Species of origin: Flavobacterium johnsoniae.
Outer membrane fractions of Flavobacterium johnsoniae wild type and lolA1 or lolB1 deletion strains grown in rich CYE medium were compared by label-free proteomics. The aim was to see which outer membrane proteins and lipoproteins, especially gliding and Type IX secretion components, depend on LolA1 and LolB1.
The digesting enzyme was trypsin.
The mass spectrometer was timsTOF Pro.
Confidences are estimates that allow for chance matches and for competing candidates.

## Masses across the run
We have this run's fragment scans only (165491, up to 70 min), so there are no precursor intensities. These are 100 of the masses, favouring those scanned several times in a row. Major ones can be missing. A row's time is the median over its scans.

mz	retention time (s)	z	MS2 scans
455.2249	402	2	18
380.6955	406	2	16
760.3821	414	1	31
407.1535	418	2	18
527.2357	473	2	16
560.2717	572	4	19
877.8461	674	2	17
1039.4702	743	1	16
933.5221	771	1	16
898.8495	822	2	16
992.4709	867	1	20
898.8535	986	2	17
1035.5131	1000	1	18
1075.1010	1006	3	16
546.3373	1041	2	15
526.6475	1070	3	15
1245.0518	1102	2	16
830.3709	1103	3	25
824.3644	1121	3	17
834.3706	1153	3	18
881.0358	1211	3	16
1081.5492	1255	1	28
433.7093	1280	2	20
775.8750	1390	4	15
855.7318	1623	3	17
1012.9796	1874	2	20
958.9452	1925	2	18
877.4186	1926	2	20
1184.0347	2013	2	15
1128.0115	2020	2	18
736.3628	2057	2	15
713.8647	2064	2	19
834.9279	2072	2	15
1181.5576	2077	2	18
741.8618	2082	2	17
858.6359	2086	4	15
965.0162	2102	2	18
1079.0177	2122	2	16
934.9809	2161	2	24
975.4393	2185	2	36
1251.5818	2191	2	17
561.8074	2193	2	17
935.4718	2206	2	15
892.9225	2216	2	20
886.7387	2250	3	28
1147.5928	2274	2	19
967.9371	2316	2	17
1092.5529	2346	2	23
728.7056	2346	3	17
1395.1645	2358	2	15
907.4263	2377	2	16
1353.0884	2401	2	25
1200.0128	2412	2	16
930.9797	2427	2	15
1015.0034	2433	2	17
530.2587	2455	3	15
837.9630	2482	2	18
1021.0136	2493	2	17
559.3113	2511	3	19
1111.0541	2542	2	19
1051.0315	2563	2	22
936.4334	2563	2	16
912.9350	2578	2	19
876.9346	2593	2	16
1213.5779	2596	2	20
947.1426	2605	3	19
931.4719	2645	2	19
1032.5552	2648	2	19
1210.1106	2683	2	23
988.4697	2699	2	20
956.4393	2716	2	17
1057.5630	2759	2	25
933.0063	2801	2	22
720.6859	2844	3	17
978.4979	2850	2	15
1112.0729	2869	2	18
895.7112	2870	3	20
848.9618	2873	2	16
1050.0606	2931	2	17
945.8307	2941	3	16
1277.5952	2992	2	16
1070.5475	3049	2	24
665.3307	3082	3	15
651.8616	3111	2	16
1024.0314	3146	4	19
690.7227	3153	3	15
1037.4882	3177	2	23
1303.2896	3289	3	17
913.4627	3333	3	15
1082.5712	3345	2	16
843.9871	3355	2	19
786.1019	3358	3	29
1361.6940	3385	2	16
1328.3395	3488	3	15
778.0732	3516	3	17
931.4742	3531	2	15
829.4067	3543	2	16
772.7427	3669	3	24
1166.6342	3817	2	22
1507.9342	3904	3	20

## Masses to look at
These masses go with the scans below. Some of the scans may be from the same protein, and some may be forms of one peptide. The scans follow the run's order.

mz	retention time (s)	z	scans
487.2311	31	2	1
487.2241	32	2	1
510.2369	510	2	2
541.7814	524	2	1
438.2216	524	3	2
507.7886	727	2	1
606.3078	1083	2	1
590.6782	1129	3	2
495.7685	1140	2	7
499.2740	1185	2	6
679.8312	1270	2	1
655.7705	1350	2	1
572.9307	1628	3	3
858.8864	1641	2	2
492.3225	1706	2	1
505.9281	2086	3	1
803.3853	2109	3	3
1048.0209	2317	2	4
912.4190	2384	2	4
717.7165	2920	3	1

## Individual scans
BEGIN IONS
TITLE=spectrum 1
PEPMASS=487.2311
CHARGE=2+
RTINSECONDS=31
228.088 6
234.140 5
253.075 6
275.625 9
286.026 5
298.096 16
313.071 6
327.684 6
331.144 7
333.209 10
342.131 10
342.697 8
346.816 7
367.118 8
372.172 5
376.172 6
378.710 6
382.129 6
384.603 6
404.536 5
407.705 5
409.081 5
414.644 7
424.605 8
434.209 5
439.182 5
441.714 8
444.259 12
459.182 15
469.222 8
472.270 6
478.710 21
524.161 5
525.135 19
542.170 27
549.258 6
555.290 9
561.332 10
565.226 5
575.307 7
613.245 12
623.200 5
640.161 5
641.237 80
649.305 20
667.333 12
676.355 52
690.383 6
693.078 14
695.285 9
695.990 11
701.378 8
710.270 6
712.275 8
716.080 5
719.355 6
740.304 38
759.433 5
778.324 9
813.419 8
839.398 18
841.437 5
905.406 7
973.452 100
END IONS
Explained peaks: y3 +VSK 333.209 | y5 +EV 561.332 | y6 +D 676.355 | y7 +H 813.419 | b2 +C(+57.02)H 298.096 | b4 +DE 542.170 | b5 +V 641.237 | b6 +V 740.304 | b4-H2O 524.161 | a5 613.245 | p-NH3^2+ 478.710
Candidate peptides: {"C(+57.02)HDEVVSK": "90%"}

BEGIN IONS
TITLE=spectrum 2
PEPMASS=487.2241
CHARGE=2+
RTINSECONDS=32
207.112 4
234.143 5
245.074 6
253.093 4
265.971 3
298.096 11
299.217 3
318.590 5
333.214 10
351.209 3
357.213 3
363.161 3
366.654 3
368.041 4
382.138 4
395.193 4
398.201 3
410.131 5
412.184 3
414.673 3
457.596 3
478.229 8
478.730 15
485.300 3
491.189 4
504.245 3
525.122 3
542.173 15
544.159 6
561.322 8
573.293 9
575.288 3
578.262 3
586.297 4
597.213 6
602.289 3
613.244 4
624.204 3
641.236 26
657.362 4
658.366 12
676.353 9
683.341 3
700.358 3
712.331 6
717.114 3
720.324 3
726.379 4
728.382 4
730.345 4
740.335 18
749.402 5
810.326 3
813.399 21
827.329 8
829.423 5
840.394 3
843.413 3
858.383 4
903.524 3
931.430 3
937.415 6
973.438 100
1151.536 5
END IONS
Same precursor as scan 1 and at about the same time. Recurring here: scan 1's b2, b4, b5, y3, y5 and y6.
Explained peaks: y2 +SK 234.143 | y3 +V 333.214 | y5 +EV 561.322 | y6 +D 676.353 | y7 +H 813.399 | b2 +C(+57.02)H 298.096 | b4 +DE 542.173 | b5 +V 641.236 | b7 +VS 827.329 | y7-H2O^2+ 398.201 | p 973.438
Candidate peptides: {"C(+57.02)HDEVVSK": "99%"}

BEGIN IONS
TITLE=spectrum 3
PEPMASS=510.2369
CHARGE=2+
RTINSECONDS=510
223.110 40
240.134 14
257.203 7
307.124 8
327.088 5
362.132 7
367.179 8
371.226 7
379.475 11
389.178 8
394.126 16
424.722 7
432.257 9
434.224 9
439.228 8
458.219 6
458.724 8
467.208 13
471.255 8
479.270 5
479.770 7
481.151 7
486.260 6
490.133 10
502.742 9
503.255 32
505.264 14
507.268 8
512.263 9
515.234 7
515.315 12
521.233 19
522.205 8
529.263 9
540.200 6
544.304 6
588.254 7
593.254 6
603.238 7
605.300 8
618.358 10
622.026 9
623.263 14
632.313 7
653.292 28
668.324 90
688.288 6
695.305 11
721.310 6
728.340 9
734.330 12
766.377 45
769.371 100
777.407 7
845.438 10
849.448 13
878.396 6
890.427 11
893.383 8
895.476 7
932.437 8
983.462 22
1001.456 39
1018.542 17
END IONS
Explained peaks: y4 505.264 | y5 +Y 668.324 | y6 +T 769.371 | y7 +Y 932.437 | a2 223.110 | int(YDD) 394.126
Candidate peptides: {"SYTYDDKK": "99%"}

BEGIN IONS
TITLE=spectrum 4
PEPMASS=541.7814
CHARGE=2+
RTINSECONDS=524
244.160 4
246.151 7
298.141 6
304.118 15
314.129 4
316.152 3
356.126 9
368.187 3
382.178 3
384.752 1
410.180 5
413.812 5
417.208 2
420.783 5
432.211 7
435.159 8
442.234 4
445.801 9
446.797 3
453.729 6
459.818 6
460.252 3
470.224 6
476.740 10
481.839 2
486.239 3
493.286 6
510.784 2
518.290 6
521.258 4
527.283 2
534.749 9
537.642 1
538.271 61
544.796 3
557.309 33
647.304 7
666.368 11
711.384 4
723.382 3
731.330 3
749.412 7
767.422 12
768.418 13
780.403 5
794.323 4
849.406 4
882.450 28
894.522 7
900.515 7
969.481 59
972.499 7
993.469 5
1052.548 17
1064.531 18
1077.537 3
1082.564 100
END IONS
Explained peaks: y4 538.271 | y5 +K 666.368 | y6 +T 767.422 | y7 +D 882.450 | y8 +S 969.481 | b3 +ISD 316.152 | y4-NH3 521.258 | y6-H2O 749.412 | b3-H2O 298.141 | b5-H2O 527.283 | p 1082.564 | int(SDT) 304.118 | int(SDTK) 432.211 | int(DTKP) 442.234
Candidate peptides: {"ISDTKPHER": "99%"}

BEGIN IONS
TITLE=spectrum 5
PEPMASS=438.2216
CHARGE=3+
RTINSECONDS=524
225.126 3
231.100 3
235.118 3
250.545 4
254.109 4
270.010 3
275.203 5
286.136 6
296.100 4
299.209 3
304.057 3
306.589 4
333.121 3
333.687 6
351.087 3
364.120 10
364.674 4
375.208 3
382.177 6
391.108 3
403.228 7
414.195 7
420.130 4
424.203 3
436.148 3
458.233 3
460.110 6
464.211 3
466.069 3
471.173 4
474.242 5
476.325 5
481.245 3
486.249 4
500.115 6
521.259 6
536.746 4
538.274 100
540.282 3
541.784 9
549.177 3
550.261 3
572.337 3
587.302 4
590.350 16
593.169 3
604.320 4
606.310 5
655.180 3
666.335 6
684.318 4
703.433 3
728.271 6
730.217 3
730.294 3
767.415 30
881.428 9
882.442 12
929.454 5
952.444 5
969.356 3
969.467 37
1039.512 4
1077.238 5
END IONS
Relative to scan 4, this peptide measures about 230.09 Da heavier. Recurring here: scan 4's y4, y6, y7 and y8.
Explained peaks: y4 538.274 | y5^2+ +K 333.687 | y6 +T 767.415 | y7 +D 882.442 | y8 +S 969.467 | y9^2+ +I 541.784 | y10^2+ +E 606.310 | b2 +TE 231.100 | y6-H2O^2+ 375.208 | y8-NH3 952.444 | int(PH) 235.118
Candidate peptides: {"TEISDTKPHER": "99%"}

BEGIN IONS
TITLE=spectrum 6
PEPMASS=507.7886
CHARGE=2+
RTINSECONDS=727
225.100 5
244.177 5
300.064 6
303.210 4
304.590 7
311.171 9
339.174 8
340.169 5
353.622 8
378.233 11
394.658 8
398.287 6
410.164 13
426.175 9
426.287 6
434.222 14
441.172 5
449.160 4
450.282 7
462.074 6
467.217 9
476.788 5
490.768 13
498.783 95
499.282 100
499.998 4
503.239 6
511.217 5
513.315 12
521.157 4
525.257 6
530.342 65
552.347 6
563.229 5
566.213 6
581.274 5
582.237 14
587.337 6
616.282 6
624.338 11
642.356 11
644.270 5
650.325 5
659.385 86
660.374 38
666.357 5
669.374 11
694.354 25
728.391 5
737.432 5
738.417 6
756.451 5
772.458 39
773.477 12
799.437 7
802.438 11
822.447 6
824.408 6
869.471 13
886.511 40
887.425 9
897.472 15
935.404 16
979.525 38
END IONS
Explained peaks: y2 +KR 303.210 | y4 +NI 530.342 | y5 +E 659.385 | y7 +NL 886.511 | y3-H2O 398.287 | y4-NH3 513.315 | y5-NH3 642.356 | b2-H2O 225.100 | b5-H2O 581.274 | b6-H2O 694.354 | b7-H2O 822.447 | p-H2O^2+ 498.783 | p-H2O^2+ M+1 499.282
Candidate peptides: {"QNLENIKR": "99%"}

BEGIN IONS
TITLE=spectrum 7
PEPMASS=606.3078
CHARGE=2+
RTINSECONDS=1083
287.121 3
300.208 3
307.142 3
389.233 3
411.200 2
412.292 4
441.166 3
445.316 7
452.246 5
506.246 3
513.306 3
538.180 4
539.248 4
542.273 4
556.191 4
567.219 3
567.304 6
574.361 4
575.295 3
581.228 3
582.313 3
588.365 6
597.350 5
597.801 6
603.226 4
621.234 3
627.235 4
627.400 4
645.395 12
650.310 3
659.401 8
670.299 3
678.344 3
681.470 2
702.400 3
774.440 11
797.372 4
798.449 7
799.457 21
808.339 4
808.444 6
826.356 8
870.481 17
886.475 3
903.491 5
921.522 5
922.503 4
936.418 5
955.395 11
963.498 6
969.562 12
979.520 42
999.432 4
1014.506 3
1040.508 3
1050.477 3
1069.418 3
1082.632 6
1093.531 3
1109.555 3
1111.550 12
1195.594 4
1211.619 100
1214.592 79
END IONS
Explained peaks: y4 445.316 | y5 +E 574.361 | y6 +A 645.395 | y7 +Y 808.444 | y8 +N 922.503 | y9 +G 979.520 | b5 567.219 | y10-NH3 1093.531 | b6-NH3 621.234 | p-NH3^2+ 597.801 | p 1211.619
Candidate peptides: {"TMGNYAELGKK": "99%"}

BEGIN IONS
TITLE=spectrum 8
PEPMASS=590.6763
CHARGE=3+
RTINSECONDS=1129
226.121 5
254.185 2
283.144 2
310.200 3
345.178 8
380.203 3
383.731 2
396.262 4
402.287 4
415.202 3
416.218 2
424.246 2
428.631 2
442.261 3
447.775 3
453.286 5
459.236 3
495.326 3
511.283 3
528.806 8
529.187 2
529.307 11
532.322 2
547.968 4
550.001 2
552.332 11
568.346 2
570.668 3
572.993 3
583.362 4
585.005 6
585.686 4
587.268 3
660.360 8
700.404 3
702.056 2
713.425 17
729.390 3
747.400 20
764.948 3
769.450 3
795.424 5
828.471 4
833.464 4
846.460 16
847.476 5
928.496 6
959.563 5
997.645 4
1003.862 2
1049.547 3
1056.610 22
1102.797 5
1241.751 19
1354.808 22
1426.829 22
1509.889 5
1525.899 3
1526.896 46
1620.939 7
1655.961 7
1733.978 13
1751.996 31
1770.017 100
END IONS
Explained peaks: y3 +VRK 402.287 | y5 +EE 660.360 | y6 +S 747.400 | y7 +V 846.460 | y8 +L 959.563 | y9 +P 1056.610 | y9^2+ 528.806 | y12 +IGK 1354.808 | y13^2+ +A 713.425 | y14 +T 1526.896 | y15^3+ +K 552.332 | b3 +DKT 345.178 | b4 +A 416.218 | b5 +I 529.307 | y6-H2O 729.390 | y7-H2O 828.471 | y14-NH3 1509.889 | b2-H2O 226.121 | b5-H2O 511.283 | p-NH3^3+ 585.005 | p 1770.017 | int(IGKP) 396.262
Candidate peptides: {"DKTAIGKPLVSEEVRK": "99%"}

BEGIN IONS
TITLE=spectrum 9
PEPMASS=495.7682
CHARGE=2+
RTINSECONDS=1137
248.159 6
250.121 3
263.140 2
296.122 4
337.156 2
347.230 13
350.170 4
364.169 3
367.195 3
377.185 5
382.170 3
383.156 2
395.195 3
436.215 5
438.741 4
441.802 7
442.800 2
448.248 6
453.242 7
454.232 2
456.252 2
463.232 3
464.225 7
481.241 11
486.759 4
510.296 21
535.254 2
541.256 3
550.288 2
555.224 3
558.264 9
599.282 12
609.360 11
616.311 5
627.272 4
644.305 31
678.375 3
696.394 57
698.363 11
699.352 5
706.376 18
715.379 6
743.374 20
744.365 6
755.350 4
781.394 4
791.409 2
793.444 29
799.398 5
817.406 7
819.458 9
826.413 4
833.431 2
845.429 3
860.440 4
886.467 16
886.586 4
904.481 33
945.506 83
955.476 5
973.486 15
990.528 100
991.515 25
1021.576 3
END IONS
Explained peaks: y3 +TVK 347.230 | y6 +LDM 706.376 | y7 +L 819.458 | y8^2+ +G 438.741 | b6 644.305 | b6-NH3 627.272 | b8-H2O 826.413 | a6 616.311 | p-H2O^2+ 486.759 | p 990.528
Candidate peptides: {"NGLLDMTVK": "50%"}

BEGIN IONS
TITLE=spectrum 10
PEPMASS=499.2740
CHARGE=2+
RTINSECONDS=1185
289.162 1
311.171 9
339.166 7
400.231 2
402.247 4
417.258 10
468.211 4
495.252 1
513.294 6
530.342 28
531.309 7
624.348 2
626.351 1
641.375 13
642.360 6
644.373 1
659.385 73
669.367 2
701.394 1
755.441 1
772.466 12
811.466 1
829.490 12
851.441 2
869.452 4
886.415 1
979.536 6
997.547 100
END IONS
Explained peaks: y4 530.342 | y5 +E 659.385 | y6 +L 772.466 | b3 +(-17.03)-QNL 339.166 | b4 +E 468.211 | y5-H2O 641.375 | y5-NH3 642.360 | y6-NH3 755.441 | a3 311.171 | p 997.547
Candidate peptides: {"(-17.03)-QNLENIKR": "85%", "(-17.03)-QNLEINKR": "5%"}
These differ by one swap of neighbours.

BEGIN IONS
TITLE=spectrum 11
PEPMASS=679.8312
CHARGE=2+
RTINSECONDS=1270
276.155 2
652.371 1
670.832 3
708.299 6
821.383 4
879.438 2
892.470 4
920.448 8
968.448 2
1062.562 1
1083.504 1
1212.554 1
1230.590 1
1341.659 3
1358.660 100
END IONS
Explained peaks: y2 +EK 276.155 | b6 708.299 | b7 +L 821.383 | b8 +V 920.448 | b9 +Y 1083.504 | b10 +E 1212.554 | p-H2O^2+ 670.832 | p 1358.660
Candidate peptides: {"RGYESDLVYEK": "99%"}

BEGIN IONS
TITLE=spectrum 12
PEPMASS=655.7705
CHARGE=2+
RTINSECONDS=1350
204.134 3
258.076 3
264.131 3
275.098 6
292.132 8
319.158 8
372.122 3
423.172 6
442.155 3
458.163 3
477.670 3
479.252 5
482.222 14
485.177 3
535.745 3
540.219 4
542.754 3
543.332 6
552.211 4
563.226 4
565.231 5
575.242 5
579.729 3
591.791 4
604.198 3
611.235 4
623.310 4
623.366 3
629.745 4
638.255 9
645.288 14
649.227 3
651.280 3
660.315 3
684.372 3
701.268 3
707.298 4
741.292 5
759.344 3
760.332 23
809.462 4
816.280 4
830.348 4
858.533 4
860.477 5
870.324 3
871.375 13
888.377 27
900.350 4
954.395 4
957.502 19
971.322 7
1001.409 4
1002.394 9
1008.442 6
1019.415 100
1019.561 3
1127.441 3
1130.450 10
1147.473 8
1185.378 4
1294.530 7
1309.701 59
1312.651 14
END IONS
Explained peaks: y2 +GK 204.134 | y3 +D 319.158 | y4 +Y 482.222 | y5 +Y 645.288 | y6 +N 759.344 | y7 +E 888.377 | y8 +M 1019.415 | y9 +Q 1147.473 | b2 +YQ 292.132 | b3 +M 423.172 | b4 +E 552.211 | y8-H2O 1001.409 | y8-NH3 1002.394 | y9-NH3 1130.450 | y9-H2O^2+ 565.231 | b2-NH3 275.098 | b5-NH3 649.227 | a2 264.131
Candidate peptides: {"YQMENYYDGK": "99%"}

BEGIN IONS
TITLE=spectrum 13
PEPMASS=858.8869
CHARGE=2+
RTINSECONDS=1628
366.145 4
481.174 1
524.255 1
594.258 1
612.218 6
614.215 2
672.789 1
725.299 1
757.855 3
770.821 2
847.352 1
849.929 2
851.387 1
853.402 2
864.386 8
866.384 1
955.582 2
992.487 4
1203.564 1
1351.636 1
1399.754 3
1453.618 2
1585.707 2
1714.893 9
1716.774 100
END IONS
Explained peaks: y7 864.386 | y8 +K 992.487 | y11 +MDI 1351.636 | y12^2+ +Y 757.855 | y13 +A 1585.707 | b3 +MAY 366.145 | b5 +MD 612.218 | b6 +I 725.299 | b7 +K 853.402 | y7-NH3 847.352 | y10-NH3 1203.564 | p 1716.774 | int(AYMD) 481.174
Candidate peptides: {"MAYMDIKPDNYNNK": "90%"}

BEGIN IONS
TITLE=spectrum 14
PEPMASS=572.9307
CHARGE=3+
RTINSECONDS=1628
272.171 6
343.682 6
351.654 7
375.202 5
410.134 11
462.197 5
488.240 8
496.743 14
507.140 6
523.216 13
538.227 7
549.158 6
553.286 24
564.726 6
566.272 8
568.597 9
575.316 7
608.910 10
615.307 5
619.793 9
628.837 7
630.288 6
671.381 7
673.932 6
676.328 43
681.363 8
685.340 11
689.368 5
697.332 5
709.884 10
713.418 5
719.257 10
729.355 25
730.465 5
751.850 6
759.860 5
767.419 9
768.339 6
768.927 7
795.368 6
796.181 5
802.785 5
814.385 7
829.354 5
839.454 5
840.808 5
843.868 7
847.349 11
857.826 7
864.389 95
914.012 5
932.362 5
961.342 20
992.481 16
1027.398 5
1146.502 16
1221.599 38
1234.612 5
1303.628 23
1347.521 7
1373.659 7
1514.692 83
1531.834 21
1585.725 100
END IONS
The same neutral mass as scan 13, at another charge and at about the same time. Shared peaks include scan 13's y7, y8 and y13.
Explained peaks: y3 +NNK 375.202 | y7 864.389 | y8 +K 992.481 | y8^2+ 496.743 | y9^2+ +I 553.286 | y11^2+ +MD 676.328 | y12 +Y 1514.692 | y13 +A 1585.725 | y7-NH3 847.349
Candidate peptides: {"MAYMDIKPDNYNNK": "99%"}

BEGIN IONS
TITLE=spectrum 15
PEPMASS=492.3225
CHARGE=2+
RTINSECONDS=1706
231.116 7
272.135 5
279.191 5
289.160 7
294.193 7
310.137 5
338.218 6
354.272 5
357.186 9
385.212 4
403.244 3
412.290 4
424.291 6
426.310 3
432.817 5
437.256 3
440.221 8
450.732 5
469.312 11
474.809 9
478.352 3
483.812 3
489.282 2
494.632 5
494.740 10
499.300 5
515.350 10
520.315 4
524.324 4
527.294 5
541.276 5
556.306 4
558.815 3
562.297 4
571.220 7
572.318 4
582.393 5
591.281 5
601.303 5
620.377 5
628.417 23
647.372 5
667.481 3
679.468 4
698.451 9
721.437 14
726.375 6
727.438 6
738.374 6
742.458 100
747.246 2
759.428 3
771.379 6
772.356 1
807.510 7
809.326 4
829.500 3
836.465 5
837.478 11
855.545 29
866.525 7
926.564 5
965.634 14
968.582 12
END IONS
Explained peaks: y2 +NR 289.160 | y5 +LIL 628.417 | y6 +N 742.458 | y7 +L 855.545 | b4 469.312 | b5 +I 582.393 | y2-NH3 272.135 | y3-NH3 385.212 | b3-H2O 338.218 | p-NH3^2+ 483.812
Candidate peptides: {"KLNLILNR": "99%"}

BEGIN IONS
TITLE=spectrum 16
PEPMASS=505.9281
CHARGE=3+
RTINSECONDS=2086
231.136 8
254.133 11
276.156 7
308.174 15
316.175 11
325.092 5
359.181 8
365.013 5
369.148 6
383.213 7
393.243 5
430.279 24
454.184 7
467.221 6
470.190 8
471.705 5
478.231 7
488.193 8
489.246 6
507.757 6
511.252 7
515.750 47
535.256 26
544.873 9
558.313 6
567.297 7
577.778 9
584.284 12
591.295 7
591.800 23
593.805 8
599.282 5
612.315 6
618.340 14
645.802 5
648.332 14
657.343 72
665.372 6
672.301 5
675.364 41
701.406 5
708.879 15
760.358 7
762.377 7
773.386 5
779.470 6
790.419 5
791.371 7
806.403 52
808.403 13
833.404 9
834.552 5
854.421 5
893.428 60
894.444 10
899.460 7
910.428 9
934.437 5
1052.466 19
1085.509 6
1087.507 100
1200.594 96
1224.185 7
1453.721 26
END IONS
Explained peaks: y4 430.279 | y6 +GM 618.340 | y7 +G 675.364 | y8 +M 806.403 | y9 +S 893.428 | y10^2+ +H 515.750 | y11 +G 1087.507 | y12 +L 1200.594 | y13^2+ +I 657.343 | b10^2+ 478.231 | y11-H2O^2+ 535.256 | y12-H2O^2+ 591.800 | y13-H2O^2+ 648.332 | b12-H2O^2+ 591.295 | int(LGH) 308.174
Candidate peptides: {"TTILGHSMGGMLAAR": "99%"}

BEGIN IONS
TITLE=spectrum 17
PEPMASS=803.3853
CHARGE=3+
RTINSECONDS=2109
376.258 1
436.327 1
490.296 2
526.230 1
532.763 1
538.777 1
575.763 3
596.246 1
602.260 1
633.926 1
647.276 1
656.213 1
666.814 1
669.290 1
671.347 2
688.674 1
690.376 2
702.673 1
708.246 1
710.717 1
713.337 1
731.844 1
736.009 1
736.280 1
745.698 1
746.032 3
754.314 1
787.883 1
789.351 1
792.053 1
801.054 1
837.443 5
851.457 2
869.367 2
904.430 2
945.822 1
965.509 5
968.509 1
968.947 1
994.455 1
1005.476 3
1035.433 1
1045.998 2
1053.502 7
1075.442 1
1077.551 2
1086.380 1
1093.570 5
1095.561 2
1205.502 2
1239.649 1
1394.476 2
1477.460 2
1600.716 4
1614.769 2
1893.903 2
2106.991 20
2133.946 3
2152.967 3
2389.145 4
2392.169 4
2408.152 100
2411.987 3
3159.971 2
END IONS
Explained peaks: y3 +TKK 376.258 | y4 +N 490.296 | y6 +AE 690.376 | y7 +F 837.443 | y8 +Q 965.509 | y9 +Q 1093.570 | y11^2+ +TF 671.347 | y15 1893.903 | y17^2+ +PD 1053.502 | y17^3+ 702.673 | b8 904.430 | b18 2133.946 | y9-NH3^2+ 538.777 | y13-H2O 1614.769 | b10-H2O^2+ 575.763 | b12-H2O^2+ 713.337 | p 2408.152
Candidate peptides: {"SSKPDNFQYTFQQFAENTKK": "99%"}

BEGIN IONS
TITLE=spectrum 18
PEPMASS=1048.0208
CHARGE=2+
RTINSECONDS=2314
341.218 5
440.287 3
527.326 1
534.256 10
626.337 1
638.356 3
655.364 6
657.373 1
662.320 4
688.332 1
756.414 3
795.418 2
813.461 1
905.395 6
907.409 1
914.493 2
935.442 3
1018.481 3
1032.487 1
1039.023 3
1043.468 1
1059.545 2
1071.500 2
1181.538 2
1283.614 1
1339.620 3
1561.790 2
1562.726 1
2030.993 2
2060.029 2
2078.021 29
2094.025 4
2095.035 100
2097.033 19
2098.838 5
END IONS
Explained peaks: y4 534.256 | y5 +Q 662.320 | y7 +NE 905.395 | y8 +I 1018.481 | y9 +Y 1181.538 | y11 +GT 1339.620 | b3 +LIN 341.218 | b4 +V 440.287 | b5 +S 527.326 | b7 +QT 756.414 | b8 +G 813.461 | b9 +T 914.493 | b14 1561.790 | b6-NH3 638.356 | b10-H2O 1059.545 | p-H2O^2+ 1039.023 | p 2095.035
Candidate peptides: {"LINVSQTGTYINEQPMMR": "99%"}

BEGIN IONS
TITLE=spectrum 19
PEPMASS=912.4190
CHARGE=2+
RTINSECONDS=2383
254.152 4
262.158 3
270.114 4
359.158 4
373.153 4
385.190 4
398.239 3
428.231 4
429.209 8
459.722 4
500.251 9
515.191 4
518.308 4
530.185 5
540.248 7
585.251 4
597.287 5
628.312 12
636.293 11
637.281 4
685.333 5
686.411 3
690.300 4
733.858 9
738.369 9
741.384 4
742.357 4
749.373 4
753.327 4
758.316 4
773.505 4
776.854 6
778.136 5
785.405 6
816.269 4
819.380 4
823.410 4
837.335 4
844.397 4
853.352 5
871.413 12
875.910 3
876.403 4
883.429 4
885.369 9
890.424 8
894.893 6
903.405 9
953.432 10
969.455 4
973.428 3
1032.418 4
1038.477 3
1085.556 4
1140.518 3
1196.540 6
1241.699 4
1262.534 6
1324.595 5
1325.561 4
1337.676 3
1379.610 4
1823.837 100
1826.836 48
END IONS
Explained peaks: y5 636.293 | y8 +TTD 953.432 | y10 +GW 1196.540 | y12 +GA 1324.595 | y15^2+ +AEL 819.380 | b4 500.251 | b6 +GA 628.312 | b7 +G 685.333 | b8 +W 871.413 | p-H2O^2+ 903.405 | p 1823.837
Candidate peptides: {"WAELGAGWTTDPDYNK": "90%"}

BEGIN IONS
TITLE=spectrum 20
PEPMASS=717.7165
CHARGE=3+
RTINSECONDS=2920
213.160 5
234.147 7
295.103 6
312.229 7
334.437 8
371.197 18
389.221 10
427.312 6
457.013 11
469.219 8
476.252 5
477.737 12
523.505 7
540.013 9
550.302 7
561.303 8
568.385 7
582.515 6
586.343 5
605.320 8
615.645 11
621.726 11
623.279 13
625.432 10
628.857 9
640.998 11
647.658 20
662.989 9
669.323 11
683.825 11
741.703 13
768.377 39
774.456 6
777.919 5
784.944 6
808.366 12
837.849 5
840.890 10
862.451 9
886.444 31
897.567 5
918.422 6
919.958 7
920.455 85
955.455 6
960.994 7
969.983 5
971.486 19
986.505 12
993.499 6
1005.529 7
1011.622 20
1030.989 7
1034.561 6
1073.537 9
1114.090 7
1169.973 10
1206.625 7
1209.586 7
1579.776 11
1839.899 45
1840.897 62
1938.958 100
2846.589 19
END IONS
Explained peaks: y5 605.320 | y6 +Y 768.377 | y7^2+ +W 477.737 | y12 1579.776 | y14 +PY 1839.899 | y14^2+ 920.455 | y15 +V 1938.958 | y15^2+ 969.983 | b2 +LV 213.160 | b3 +V 312.229 | y7-NH3^2+ 469.219 | y15-H2O^2+ 960.994 | int(PYK) 389.221 | y14 M+1 1840.897
Candidate peptides: {"LVVPYKPVDWWYESELK": "90%"}

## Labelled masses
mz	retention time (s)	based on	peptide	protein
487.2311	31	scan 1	C(+57.02)HDEVVSK	Regulatory protein RecX (A0A1M5W9Z2)
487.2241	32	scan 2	C(+57.02)HDEVVSK	Regulatory protein RecX (A0A1M5W9Z2)
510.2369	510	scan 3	SYTYDDKK	YD repeat-containing protein (A0A1M6Q5X7)
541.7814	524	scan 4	ISDTKPHER	Transmembrane protein (A5FCV4)
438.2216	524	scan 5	TEISDTKPHER	Transmembrane protein (A5FCV4)
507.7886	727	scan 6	QNLENIKR	Transmembrane protein (A5FCV4)
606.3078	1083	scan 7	TMGNYAELGKK	Peptidase family S33-like protein (A5FGM2)
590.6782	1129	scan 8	DKTAIGKPLVSEEVRK	Peptidase family S33-like protein (A5FGM2)
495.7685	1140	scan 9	NGLLDMTVK (only a guess)	YD repeat-containing protein (A0A1M6Q5X7), if the peptide is right
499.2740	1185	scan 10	(-17.03)-QNLENIKR	Transmembrane protein (A5FCV4)
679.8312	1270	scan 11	RGYESDLVYEK	Regulatory protein RecX (A0A1M5W9Z2)
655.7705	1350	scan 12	YQMENYYDGK	Peptidase family S33-like protein (A5FGM2)
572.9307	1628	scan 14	MAYMDIKPDNYNNK	Peptidase family S33-like protein (A5FGM2)
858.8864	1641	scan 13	MAYMDIKPDNYNNK	Peptidase family S33-like protein (A5FGM2)
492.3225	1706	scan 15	KLNLILNR	Transmembrane protein (A5FCV4)
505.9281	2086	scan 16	TTILGHSMGGMLAAR	Peptidase family S33-like protein (A5FGM2)
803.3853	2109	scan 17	SSKPDNFQYTFQQFAENTKK	Peptidase family S33-like protein (A5FGM2)
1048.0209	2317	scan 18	LINVSQTGTYINEQPMMR	Transmembrane protein (A5FCV4)
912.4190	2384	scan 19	WAELGAGWTTDPDYNK	Peptidase family S33-like protein (A5FGM2)
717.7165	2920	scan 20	LVVPYKPVDWWYESELK	Peptidase family S33-like protein (A5FGM2)

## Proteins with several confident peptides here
- Scans 1, 2 and 11: 2 peptides of Regulatory protein RecX (SAMN05444388_1274, A0A1M5W9Z2). These scans cover residues 24-31 and 139-149 of its 156 residues.
- Scans 4, 5, 6, 10, 15 and 18: 5 peptides of Transmembrane protein (Fjoh_3949, A5FCV4). These scans cover residues 77-84, 127-137, 144-151 and 255-272 of its 327 residues.
- Scans 7, 8, 12, 13, 14, 16, 17, 19 and 20: 8 peptides of Peptidase family S33-like protein (Fjoh_2626, A5FGM2). These scans cover residues 52-65, 105-124, 134-148, 173-189, 198-207, 215-230 and 266-292 of its 330 residues.